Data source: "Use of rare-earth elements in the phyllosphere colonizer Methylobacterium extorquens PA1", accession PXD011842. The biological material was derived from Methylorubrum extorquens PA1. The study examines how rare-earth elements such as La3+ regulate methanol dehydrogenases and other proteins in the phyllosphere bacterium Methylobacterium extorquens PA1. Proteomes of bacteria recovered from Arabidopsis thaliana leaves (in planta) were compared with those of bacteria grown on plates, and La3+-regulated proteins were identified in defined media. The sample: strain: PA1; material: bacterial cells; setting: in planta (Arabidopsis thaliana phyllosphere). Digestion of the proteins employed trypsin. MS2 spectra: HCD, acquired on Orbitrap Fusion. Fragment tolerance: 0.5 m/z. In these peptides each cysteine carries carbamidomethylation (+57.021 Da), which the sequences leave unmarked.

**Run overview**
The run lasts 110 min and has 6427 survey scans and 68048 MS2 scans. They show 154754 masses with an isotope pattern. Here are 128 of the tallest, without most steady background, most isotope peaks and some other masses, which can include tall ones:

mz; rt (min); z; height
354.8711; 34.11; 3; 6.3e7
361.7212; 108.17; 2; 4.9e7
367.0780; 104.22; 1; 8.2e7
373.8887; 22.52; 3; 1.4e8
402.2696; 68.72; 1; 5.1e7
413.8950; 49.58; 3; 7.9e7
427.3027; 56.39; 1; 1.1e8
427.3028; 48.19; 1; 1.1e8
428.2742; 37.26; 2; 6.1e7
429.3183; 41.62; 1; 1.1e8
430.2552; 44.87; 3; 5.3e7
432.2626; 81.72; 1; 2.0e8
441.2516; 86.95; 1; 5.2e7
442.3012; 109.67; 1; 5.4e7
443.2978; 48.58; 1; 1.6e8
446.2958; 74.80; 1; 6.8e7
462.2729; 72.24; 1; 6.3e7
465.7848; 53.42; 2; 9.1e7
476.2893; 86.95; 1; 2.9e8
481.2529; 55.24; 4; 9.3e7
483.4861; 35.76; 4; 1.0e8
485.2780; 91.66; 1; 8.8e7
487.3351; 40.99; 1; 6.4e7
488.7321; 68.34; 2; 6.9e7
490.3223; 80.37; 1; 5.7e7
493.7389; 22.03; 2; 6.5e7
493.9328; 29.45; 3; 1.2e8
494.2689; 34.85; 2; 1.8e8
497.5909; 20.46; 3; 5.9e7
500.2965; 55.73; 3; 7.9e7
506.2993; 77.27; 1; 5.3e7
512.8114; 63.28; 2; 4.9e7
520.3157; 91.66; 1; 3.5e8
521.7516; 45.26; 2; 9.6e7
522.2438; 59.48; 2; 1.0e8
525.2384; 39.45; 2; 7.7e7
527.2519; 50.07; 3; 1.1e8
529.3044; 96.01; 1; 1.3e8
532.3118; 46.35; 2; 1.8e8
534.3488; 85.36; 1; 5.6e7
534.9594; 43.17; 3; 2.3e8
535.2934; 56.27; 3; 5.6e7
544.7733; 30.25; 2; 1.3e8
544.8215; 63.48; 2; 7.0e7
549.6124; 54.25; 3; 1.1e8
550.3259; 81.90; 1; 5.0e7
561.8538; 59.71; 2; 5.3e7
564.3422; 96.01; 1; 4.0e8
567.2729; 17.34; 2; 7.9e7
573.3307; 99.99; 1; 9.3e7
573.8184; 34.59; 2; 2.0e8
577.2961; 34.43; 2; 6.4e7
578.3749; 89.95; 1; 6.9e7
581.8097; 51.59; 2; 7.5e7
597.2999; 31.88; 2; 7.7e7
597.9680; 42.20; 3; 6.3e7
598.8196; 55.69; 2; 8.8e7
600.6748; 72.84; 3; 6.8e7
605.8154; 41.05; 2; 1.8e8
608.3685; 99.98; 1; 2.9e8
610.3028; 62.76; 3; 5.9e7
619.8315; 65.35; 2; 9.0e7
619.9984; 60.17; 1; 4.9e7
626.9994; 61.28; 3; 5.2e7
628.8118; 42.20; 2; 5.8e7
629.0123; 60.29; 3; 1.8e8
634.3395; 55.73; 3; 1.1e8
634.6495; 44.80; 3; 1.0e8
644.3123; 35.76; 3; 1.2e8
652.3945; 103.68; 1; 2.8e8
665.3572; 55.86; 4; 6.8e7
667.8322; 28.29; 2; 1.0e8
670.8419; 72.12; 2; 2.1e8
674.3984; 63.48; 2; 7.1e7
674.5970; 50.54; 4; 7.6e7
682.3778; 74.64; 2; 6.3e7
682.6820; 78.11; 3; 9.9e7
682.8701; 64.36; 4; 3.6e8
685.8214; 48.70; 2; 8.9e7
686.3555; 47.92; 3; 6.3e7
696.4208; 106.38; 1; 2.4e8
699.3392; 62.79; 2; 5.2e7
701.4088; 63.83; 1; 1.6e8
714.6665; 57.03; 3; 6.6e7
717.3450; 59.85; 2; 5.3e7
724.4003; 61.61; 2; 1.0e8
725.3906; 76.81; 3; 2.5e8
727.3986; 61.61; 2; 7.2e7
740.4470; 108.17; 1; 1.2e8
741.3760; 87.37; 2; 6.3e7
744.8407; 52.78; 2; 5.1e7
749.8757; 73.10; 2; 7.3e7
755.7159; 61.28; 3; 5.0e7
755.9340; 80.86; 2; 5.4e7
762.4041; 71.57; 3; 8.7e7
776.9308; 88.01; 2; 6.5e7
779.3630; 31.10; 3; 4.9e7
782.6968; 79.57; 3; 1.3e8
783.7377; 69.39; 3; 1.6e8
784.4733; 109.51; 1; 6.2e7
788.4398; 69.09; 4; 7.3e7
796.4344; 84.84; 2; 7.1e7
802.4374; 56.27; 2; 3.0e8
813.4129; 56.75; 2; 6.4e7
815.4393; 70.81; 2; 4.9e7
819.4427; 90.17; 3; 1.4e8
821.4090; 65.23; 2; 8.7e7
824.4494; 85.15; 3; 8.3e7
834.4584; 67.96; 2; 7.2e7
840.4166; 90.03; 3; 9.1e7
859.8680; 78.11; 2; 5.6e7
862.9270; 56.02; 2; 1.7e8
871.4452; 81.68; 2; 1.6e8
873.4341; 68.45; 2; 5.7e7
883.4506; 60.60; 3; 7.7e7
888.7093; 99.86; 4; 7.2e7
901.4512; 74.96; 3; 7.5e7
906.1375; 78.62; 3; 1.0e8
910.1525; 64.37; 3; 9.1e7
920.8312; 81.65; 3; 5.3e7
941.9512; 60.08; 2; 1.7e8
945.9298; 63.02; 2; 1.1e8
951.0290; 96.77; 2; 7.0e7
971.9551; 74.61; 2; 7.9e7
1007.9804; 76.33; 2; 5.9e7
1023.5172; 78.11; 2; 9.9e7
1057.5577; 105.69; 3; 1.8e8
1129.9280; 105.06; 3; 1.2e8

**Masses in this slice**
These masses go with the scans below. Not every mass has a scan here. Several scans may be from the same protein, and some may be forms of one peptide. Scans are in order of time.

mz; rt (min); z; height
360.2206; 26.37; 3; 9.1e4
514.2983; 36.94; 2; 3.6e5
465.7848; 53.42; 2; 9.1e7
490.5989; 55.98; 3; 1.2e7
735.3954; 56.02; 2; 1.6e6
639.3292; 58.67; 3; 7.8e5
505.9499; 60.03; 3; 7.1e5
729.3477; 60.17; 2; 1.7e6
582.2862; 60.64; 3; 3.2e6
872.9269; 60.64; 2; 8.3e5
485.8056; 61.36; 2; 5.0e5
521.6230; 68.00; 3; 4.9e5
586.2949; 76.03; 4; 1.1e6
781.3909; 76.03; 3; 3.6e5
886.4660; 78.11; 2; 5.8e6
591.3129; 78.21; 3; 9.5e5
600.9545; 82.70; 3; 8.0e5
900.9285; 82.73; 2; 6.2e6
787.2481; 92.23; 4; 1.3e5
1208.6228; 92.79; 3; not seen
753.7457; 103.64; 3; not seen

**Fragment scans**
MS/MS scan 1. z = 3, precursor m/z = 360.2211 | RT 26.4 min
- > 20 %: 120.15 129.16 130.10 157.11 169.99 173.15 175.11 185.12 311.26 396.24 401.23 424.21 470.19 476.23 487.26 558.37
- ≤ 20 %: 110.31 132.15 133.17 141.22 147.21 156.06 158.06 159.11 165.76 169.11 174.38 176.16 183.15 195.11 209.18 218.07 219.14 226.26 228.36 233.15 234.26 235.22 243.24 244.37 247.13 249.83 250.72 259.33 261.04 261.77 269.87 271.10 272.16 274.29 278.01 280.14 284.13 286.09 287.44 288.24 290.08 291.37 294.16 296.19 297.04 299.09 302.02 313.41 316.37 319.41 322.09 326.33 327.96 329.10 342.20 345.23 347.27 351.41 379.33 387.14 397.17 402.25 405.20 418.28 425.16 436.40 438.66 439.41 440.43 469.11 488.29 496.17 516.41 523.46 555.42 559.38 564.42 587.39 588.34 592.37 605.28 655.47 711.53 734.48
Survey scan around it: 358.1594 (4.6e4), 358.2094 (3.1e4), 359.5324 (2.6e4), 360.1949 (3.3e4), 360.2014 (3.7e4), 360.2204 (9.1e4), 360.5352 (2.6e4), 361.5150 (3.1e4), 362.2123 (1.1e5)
Putative IDs: {"RPGLPAQALR": "almost certain"}
Source protein: histidine kinase (KEC54_25500, A0AAX3WGB6, Methylorubrum extorquens)
Matched peaks: y1-H2O (157.11) | y1 (175.11) | y2 (288.24) | b3-NH3 (294.16) | b3 (311.26) | y3-NH3 (342.20) | b8(2+) (396.24) | b4 (424.21) | b4+i (425.16) | y4 (487.26) | y4+i (488.29) | y5 (558.37) | y5+i (559.38) | b6 (592.37) | y6 (655.47)

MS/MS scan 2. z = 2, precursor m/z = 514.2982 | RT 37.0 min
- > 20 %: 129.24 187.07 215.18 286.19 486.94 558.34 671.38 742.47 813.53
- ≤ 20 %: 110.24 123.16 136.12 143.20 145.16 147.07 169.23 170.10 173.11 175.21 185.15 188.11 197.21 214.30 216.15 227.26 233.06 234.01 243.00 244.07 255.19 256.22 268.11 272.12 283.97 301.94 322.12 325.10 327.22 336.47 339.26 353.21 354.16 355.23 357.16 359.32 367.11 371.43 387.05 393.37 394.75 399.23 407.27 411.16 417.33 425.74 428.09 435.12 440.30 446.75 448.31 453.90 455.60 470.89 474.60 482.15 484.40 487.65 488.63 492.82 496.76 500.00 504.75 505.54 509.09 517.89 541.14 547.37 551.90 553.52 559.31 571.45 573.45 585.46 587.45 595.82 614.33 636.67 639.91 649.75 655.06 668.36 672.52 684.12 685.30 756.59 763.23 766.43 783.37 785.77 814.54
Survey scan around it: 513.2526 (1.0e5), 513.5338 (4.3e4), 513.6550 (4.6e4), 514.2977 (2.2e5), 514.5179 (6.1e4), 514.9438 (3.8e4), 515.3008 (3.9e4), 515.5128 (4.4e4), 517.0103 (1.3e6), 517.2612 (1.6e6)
Putative IDs: {"TLAALAQSPR": "almost certain"}
Source protein: Bifunctional enzyme IspD/IspF (ispDF, A0AAX3WBI1, Methylorubrum extorquens)
Matched peaks: y1 (175.21) | a2 (187.07) | b2-H2O (197.21) | b2 (215.18) | y2-NH3 (255.19) | b3-H2O (268.11) | y2 (272.12) | b3 (286.19) | y6(2+) (336.47) | b4-H2O (339.26) | b4 (357.16) | y3 (359.32) | y8(2+) (407.27) | y5 (558.34) | y5+i (559.31) | y6 (671.38) | y6+i (672.52) | y7 (742.47) | b8 (756.59) | y8 (813.53) | y8+i (814.54)

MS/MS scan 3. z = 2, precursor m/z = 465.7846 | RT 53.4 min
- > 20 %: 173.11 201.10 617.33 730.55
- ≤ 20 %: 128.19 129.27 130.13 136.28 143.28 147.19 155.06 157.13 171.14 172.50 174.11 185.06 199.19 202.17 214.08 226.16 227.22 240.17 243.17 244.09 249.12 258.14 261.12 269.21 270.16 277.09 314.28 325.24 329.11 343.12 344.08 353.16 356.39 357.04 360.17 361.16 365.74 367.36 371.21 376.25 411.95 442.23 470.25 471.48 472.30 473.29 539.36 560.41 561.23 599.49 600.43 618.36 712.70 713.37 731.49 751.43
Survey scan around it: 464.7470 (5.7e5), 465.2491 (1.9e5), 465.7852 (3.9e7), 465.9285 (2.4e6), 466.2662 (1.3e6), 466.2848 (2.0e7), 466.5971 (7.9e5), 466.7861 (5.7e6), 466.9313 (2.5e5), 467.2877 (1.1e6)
Putative IDs: {"VTLKLNDK": "about even"}
Source protein: ATPase AAA-type core domain-containing protein (TK0001_4003, A0A2N9ATE8, Methylorubrum extorquens), if the peptide is right
Matched peaks: y1-H2O (129.27) | y1 (147.19) | a2 (173.11) | b2 (201.10) | y2-H2O (244.09) | y6(2+) (365.74) | y3 (376.25) | y5-H2O (599.49) | y5 (617.33) | y5+i (618.36) | y6 (730.55) | y6+i (731.49)

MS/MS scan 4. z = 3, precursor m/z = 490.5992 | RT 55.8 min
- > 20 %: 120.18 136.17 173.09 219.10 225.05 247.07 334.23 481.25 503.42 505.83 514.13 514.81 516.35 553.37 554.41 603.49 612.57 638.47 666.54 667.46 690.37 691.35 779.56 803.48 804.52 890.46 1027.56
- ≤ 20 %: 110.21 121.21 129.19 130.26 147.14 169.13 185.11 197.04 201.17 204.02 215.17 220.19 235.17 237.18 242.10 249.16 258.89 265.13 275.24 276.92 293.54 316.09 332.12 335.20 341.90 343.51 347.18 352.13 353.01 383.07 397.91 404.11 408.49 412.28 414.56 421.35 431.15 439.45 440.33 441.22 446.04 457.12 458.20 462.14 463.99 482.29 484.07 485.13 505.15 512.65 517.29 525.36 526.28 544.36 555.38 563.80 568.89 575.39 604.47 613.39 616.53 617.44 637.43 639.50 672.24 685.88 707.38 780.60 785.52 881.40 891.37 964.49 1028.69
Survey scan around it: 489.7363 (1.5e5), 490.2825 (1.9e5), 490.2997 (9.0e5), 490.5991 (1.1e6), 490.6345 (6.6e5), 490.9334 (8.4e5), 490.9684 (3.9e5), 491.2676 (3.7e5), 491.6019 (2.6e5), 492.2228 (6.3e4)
Putative IDs: {"VFPVHSPMIDSIK": "almost certain"}
Source protein: Large ribosomal subunit protein bL19 (rplS, A9W963, Methylorubrum extorquens)
Matched peaks: Imm-H (110.21) | Imm-F (120.18) | y1-H2O (129.19) | y1 (147.14) | a2 (219.10) | b2 (247.07) | b6(2+) (334.23) | y3 (347.18) | b7(2+) (383.07) | b8-H2O(2+) (439.45) | y8(2+) (446.04) | y9(2+) (514.13) | b10-H2O(2+) (553.37) | y10(2+) (563.80) | y5 (575.39) | y11(2+) (612.57) | y12(2+) (685.88) | y7 (803.48) | y7+i (804.52) | y8 (890.46) | y8+i (891.37) | y9 (1027.56) | y9+i (1028.69)

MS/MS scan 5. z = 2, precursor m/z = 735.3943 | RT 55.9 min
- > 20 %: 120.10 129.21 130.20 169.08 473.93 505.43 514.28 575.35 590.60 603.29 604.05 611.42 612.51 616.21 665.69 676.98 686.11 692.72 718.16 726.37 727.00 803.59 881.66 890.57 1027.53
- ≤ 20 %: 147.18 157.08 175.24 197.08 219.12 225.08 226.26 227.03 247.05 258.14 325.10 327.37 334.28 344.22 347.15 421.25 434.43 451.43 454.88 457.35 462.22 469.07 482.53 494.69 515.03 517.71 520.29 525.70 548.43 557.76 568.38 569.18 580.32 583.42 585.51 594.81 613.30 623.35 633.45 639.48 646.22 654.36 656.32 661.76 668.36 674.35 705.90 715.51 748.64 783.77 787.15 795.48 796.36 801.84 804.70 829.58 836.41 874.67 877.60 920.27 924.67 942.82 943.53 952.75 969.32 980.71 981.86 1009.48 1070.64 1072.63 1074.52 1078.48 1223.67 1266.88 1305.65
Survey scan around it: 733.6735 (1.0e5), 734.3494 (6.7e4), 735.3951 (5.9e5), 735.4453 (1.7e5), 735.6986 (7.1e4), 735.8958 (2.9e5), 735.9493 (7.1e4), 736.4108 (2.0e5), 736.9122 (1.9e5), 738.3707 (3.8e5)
Same neutral mass as scan 4, in a different charge state and at about the same time. The peaks in common include that scan's y3, y5, y7, y8, y9, y9(2+), y11(2+) and y12(2+).
Putative IDs: {"VFPVHSPMIDSIK": "almost certain"}
Source protein: Large ribosomal subunit protein bL19 (rplS, A9W963, Methylorubrum extorquens)
Matched peaks: Imm-F (120.10) | y1-H2O (129.21) | y1 (147.18) | a2 (219.12) | b2 (247.05) | b3 (344.22) | y3 (347.15) | y4 (462.22) | y9(2+) (514.28) | y5 (575.35) | b5 (580.32) | y11(2+) (612.51) | y12(2+) (686.11) | parent-H2O(2+) (726.37) | y7 (803.59) | y7+i (804.70) | y8 (890.57) | y9 (1027.53) | y11 (1223.67) | b12-H2O (1305.65)

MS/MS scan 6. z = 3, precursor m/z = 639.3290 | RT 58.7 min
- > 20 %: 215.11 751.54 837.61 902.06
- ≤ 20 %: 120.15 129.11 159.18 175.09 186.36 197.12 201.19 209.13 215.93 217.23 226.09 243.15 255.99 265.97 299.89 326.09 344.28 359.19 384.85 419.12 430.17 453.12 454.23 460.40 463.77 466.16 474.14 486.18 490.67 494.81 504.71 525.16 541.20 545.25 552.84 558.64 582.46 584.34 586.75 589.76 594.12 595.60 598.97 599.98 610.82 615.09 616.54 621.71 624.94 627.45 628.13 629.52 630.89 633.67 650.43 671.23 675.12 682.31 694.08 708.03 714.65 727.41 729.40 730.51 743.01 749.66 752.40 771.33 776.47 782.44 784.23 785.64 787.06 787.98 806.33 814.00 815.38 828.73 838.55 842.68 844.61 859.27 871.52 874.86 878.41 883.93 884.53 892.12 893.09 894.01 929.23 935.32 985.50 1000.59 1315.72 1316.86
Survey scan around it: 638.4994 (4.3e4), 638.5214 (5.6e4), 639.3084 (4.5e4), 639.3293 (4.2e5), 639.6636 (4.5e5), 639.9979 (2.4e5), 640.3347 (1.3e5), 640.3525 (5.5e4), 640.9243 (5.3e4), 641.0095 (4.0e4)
Putative IDs: {"IETASDALLAEGRDDLAR": "almost certain"}
Source protein: 1-acyl-sn-glycerol-3-phosphate acyltransferase (BK022_10400, A0A1S1P637, Methylorubrum extorquens)
Matched peaks: y1 (175.09) | a2 (215.11) | b2 (243.15) | b3 (344.28) | y3 (359.19) | y10(2+) or y16(3+) (558.64) | y11(2+) (615.09) | y12(2+) (650.43) | y13(2+) (708.03) | y14(2+) (751.54) | y15(2+) (787.06) | y16(2+) (837.61) | b17(2+) (871.52) | y17-H2O(2+) (893.09) | y17(2+) (902.06) | b10 (985.50)

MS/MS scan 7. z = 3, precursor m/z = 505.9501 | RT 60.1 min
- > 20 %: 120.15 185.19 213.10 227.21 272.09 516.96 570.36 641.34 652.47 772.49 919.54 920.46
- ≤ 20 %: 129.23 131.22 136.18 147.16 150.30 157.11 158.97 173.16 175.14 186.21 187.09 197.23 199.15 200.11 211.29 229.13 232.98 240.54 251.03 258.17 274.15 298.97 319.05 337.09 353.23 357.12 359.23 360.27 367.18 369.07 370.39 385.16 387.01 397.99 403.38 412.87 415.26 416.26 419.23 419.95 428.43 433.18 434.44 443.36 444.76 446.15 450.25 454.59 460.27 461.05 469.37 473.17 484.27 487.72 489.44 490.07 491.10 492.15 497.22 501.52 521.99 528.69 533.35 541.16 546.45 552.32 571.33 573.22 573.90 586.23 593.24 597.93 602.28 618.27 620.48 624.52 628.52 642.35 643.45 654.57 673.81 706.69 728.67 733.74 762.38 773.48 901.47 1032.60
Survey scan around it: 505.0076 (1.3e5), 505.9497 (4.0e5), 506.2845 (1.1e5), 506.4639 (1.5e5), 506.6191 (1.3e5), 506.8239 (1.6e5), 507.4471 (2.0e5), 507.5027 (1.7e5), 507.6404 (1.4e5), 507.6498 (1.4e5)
Putative IDs: {"IVSALIFMAHGTQK": "almost certain"}
Source protein: DoxX family protein (TK0001_6022, A0A2N9AZ35, Methylorubrum extorquens)
Matched peaks: Imm-F (120.15) | y1 (147.16) | a2 (185.19) | a3 (272.09) | b4-H2O (353.23) | y3-NH3 (359.23) | y4-H2O (415.26) | y4-NH3 (416.26) | y4 (433.18) | y8(2+) (460.27) | b5 (484.27) | y9(2+) (516.96) | b10-H2O(2+) (533.35) | y5-H2O (552.32) | y5 (570.36) | y5+i (571.33) | y6 (641.34) | y6+i (642.35) | y12(2+) (652.47) | y7 (772.49) | y7+i (773.48) | y8 (919.54) | y9 (1032.60)

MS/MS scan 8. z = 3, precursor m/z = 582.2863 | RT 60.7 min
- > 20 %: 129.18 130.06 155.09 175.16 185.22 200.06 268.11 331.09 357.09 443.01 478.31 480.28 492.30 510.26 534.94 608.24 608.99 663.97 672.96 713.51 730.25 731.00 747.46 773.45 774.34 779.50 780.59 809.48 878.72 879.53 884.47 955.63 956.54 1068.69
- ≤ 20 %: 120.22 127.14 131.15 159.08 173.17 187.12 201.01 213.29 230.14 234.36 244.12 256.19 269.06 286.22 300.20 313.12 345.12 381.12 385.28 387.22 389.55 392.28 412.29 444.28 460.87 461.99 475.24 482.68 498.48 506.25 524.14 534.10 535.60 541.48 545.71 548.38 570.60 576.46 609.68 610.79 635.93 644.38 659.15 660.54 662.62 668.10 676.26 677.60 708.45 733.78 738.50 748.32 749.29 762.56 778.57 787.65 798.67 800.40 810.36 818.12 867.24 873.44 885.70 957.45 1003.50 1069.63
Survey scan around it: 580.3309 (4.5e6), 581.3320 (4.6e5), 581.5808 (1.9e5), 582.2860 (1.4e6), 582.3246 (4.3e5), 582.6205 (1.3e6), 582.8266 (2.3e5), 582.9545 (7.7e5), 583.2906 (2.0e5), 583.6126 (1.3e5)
Putative IDs: {"GAASDQFLAHACELVR": "almost certain"}
Source protein: Bifunctional enzyme IspD/IspF (ispDF, A0AAX3WBI1, Methylorubrum extorquens)
Matched peaks: Imm-F (120.22) | b2 (129.18) | y1 (175.16) | y8(2+) (478.31) | y9(2+) (534.94) | b11(2+) (535.60) | y12(2+) (730.25) | y6 (747.46) | y6+i (748.32) | y13(2+) (773.45) | y7 (884.47) | y8 (955.63) | y8+i (956.54) | y9 (1068.69)

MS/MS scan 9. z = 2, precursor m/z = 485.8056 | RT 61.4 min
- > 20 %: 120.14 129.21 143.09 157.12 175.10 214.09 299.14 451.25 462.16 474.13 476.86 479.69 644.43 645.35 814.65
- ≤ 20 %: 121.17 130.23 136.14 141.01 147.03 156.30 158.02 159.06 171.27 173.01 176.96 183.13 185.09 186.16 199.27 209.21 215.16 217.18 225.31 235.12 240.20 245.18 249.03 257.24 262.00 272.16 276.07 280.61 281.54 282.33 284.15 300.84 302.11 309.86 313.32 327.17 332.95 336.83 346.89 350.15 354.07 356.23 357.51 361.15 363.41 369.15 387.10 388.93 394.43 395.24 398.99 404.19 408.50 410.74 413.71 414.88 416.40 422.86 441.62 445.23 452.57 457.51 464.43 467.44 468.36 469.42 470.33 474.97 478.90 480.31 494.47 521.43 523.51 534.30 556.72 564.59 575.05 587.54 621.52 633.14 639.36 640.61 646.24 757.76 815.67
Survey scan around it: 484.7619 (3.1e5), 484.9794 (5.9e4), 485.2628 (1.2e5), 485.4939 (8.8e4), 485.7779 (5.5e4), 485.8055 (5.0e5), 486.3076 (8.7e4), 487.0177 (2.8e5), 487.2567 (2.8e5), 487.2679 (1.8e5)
Putative IDs: {"GVGLGLSIVR": "almost certain"}
Source protein: histidine kinase (KEC54_25500, A0AAX3WGB6, Methylorubrum extorquens)
Matched peaks: a2 (129.21) | b2 (157.12) | y1 (175.10) | a3 (186.16) | b3 (214.09) | y2-NH3 (257.24) | a4 (299.14) | b4 (327.17) | y3 (387.10) | y4 (474.13) | y4+i (474.97) | parent-H2O(2+) (476.86) | y5 (587.54) | y6 (644.43) | y6+i (645.35) | y8 (814.65) | y8+i (815.67)

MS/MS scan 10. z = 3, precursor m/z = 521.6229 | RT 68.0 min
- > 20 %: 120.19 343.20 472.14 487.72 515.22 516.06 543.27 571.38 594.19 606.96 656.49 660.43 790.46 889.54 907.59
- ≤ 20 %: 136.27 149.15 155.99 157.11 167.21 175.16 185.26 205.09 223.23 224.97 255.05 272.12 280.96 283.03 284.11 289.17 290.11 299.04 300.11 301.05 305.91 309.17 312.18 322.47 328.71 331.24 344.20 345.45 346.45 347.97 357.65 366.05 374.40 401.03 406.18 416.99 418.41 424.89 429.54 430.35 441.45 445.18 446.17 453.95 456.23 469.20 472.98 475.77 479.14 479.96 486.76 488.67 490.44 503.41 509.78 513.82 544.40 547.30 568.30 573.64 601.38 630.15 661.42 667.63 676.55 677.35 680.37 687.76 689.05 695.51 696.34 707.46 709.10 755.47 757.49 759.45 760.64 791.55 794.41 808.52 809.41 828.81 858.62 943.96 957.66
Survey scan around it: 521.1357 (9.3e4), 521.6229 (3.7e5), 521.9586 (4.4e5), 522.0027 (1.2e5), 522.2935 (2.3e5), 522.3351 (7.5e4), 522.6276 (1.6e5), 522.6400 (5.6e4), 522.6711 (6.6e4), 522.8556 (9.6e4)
Putative IDs: {"IDHLDITVLAEAPR": "almost certain"}
Source protein: Bifunctional enzyme IspD/IspF (ispDF, A0AAX3WBI1, Methylorubrum extorquens)
Matched peaks: y1-H2O (157.11) | y1 (175.16) | y2 (272.12) | y6(2+) (328.71) | y3 (343.20) | b3 (366.05) | y4 (472.14) | y4+i (472.98) | b4 (479.14) | b4+i (479.96) | y5 (543.27) | y5+i (544.40) | b5 (594.19) | y6 (656.49) | b6 (707.46) | y7 (755.47) | b7 (808.52) | b7+i (809.41) | b8 (907.59)

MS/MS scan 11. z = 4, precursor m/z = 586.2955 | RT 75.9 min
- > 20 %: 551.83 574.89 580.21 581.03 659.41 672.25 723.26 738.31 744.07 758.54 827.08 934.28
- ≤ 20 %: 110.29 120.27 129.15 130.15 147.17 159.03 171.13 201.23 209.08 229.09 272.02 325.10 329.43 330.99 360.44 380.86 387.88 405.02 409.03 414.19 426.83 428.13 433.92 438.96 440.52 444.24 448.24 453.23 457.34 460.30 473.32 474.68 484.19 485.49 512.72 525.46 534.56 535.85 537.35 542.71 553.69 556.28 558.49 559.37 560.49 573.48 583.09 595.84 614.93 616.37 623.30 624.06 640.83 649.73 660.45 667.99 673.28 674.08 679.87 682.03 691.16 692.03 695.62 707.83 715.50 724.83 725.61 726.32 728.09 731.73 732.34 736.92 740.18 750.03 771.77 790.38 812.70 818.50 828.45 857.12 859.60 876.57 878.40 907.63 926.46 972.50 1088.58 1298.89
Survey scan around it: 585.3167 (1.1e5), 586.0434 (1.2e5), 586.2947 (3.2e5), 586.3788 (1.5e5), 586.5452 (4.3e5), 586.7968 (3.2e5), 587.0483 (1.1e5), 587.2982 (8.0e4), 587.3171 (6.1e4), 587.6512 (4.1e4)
Putative IDs: {"LGTGFDVHAFTEGDHVWLGGVK": "almost certain"}
Source protein: Bifunctional enzyme IspD/IspF (ispDF, A0AAX3WBI1, Methylorubrum extorquens)
Matched peaks: Imm-H (110.29) | Imm-F (120.27) | y1-H2O (129.15) | y1 (147.17) | Imm-W (159.03) | b2 (171.13) | b8(2+) (414.19) | y8(2+) or a5 (448.24) | y5 (473.32) | y10(2+) (534.56) | y15(3+) (551.83) | y17(3+) (623.30) | y6 (659.41) | y6+i (660.45) | y18(3+) (672.25) | y19(3+) (691.16) | y13(2+) (723.26) | y21(3+) (744.07) | y7 or y14(2+) (758.54) | y15(2+) (827.08) | y16(2+) (876.57) | y17(2+) (934.28)

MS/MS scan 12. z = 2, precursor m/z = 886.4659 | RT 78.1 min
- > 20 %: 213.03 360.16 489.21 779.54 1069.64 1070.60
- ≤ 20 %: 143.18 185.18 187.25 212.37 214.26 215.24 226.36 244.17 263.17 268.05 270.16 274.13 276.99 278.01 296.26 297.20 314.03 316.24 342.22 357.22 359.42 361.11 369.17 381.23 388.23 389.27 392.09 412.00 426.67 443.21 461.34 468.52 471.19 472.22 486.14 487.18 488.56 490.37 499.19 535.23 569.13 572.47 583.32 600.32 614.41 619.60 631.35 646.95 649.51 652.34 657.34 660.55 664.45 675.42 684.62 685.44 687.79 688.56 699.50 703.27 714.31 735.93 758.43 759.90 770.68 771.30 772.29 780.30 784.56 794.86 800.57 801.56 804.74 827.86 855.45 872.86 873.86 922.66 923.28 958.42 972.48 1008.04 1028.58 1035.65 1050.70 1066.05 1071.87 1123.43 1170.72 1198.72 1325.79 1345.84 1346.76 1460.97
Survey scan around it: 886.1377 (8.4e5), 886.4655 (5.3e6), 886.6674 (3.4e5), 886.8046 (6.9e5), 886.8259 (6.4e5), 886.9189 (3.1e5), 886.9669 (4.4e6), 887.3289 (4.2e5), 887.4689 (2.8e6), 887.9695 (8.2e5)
Putative IDs: {"TIPDFEPGDTVIVNVR": "almost certain"}
Source protein: Large ribosomal subunit protein bL19 (rplS, A9W963, Methylorubrum extorquens)
Matched peaks: a2 (187.25) | b2 (215.24) | y3 (388.23) | y4 or y9(2+) (487.18) | y10(2+) (535.23) | y5-NH3 (583.32) | a6 (675.42) | b6-H2O (685.44) | y6 (699.50) | b6 (703.27) | y14(2+) (779.54) | y7 (800.57) | y7+i (801.56) | b9 (972.48) | y10 (1069.64) | y10+i (1070.60) | y11 (1198.72) | y12 (1345.84) | y12+i (1346.76)

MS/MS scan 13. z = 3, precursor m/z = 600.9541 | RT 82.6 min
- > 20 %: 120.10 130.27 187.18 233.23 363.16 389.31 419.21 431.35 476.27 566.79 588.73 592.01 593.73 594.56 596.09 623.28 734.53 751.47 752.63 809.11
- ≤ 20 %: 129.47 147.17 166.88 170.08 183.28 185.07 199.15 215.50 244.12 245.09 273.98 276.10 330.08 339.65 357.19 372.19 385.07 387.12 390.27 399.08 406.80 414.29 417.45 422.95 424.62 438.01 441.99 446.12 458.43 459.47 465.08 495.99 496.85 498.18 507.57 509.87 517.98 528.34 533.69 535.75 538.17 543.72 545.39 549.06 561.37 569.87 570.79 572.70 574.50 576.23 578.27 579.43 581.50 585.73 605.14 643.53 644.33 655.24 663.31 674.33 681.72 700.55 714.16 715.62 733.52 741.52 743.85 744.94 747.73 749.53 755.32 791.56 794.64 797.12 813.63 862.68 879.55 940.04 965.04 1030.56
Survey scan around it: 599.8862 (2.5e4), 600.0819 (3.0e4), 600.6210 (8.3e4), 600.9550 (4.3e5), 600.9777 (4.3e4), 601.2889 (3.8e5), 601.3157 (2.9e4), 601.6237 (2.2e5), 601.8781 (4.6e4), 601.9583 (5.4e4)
Putative IDs: {"EMFQSGELQQFLSEK": "almost certain"}
Source protein: Glutaredoxin (grxD, A0A1P8QLX2, Methylorubrum extorquens)
Matched peaks: Imm-F (120.10) | y1 (147.17) | y2 (276.10) | y3 (363.16) | y4 (476.27) | y8(2+) (496.85) | y9(2+) (561.37) | y5 or b5 (623.28) | b11(2+) or b6-NH3 (663.31) | y6 (751.47)

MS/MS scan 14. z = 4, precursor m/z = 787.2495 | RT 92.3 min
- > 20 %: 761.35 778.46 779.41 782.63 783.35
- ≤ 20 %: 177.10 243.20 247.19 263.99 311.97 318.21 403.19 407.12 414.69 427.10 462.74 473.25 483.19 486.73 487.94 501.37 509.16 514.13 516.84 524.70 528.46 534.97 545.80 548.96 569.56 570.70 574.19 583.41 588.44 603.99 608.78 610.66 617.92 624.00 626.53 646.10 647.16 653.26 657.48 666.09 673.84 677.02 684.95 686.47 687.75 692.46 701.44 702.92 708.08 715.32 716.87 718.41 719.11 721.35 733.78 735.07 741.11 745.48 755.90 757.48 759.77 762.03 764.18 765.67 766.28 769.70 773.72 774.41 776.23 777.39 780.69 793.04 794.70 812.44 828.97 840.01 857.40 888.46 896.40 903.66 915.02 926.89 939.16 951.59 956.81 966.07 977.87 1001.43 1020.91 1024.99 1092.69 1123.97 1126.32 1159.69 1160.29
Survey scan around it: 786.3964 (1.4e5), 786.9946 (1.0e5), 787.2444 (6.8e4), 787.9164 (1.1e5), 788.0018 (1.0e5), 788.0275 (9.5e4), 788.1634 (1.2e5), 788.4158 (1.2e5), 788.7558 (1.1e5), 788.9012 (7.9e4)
Putative IDs: unknown

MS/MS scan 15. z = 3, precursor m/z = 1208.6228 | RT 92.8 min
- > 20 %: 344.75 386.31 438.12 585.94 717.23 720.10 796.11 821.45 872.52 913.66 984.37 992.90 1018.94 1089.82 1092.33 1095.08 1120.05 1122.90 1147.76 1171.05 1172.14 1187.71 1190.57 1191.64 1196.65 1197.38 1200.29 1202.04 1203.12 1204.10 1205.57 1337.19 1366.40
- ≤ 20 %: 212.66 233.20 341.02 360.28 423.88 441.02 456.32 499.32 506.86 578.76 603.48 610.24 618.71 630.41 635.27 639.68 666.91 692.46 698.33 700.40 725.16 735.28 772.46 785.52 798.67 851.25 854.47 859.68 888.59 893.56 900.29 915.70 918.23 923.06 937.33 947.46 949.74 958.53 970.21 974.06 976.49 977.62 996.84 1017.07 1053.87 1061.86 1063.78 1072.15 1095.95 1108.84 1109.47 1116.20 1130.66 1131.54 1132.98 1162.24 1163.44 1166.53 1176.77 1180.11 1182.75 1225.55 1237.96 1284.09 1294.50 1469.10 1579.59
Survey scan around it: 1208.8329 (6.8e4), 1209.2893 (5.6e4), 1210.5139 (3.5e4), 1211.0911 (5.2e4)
Putative IDs: unassigned

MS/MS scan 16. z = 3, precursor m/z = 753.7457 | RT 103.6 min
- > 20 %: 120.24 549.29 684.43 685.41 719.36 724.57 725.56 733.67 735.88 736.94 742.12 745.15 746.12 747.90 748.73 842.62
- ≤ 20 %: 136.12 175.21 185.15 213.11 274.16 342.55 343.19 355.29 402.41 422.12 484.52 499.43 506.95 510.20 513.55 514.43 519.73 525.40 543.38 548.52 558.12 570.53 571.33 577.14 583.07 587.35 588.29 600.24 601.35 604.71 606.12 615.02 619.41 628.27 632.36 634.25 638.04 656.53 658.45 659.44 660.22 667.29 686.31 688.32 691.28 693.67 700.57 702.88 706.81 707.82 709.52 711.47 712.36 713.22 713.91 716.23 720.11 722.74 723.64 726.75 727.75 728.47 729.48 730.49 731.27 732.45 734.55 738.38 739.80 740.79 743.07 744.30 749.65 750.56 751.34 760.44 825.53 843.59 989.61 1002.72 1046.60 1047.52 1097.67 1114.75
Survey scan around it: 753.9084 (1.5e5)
Putative IDs: {"QILFNLLSNAVGFSAPGQQVR": "almost certain"}
Source protein: histidine kinase (KEC54_25500, A0AAX3WGB6, Methylorubrum extorquens)
Matched peaks: Imm-F (120.24) | y1 (175.21) | y2 (274.16) | b3 (355.29) | y3 (402.41) | b10(2+) (558.12) | y5 (587.35) | y6 (684.43) | y6+i (685.41) | b6-H2O (711.47) | parent-H2O(3+) (747.90) | b7 or y8 (842.62) | y9 (989.61) | y10 (1046.60) | b10-NH3 (1097.67) | b10 (1114.75)

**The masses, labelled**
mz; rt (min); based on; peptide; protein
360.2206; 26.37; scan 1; RPGLPAQALR; histidine kinase (A0AAX3WGB6)
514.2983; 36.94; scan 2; TLAALAQSPR; ispDF
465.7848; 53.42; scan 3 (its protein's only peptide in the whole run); VTLKLNDK (uncertain); ATPase AAA-type core domain-containing protein (A0A2N9ATE8), if the peptide is right (rests on one peptide)
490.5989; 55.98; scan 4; VFPVHSPMIDSIK; rplS
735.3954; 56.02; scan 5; VFPVHSPMIDSIK; rplS
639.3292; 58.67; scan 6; IETASDALLAEGRDDLAR; 1-acyl-sn-glycerol-3-phosphate acyltransferase (A0A1S1P637)
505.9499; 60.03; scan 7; IVSALIFMAHGTQK; DoxX family protein (A0A2N9AZ35)
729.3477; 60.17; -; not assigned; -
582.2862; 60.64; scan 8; GAASDQFLAHACELVR; ispDF
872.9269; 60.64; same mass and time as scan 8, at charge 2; GAASDQFLAHACELVR; ispDF
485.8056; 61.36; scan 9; GVGLGLSIVR; histidine kinase (A0AAX3WGB6)
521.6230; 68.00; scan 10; IDHLDITVLAEAPR; ispDF
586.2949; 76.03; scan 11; LGTGFDVHAFTEGDHVWLGGVK; ispDF
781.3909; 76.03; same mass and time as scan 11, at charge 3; LGTGFDVHAFTEGDHVWLGGVK; ispDF
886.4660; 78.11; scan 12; TIPDFEPGDTVIVNVR; rplS
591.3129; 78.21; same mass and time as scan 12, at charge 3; TIPDFEPGDTVIVNVR; rplS
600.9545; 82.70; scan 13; EMFQSGELQQFLSEK; grxD
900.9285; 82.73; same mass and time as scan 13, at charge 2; EMFQSGELQQFLSEK; grxD
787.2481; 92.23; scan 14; not assigned; -
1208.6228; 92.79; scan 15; not assigned; -
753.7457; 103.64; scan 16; QILFNLLSNAVGFSAPGQQVR; histidine kinase (A0AAX3WGB6)

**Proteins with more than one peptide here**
- Scans 1, 9 and 16: 3 peptides of histidine kinase (KEC54_25500, A0AAX3WGB6, Methylorubrum extorquens). These scans cover residues 290-299, 727-747 and 791-800 of its 842 residues.
- Scans 2, 8, 10 and 11: 4 peptides of Bifunctional enzyme IspD/IspF (ispDF, A0AAX3WBI1, Methylorubrum extorquens). These scans cover residues 51-60, 273-294, 340-355 and 361-374 of its 444 residues.
- Scans 4, 5 and 12: 2 peptides of Large ribosomal subunit protein bL19 (rplS, A9W963, Methylorubrum extorquens). These scans cover residues 18-33 and 75-87 of its 134 residues.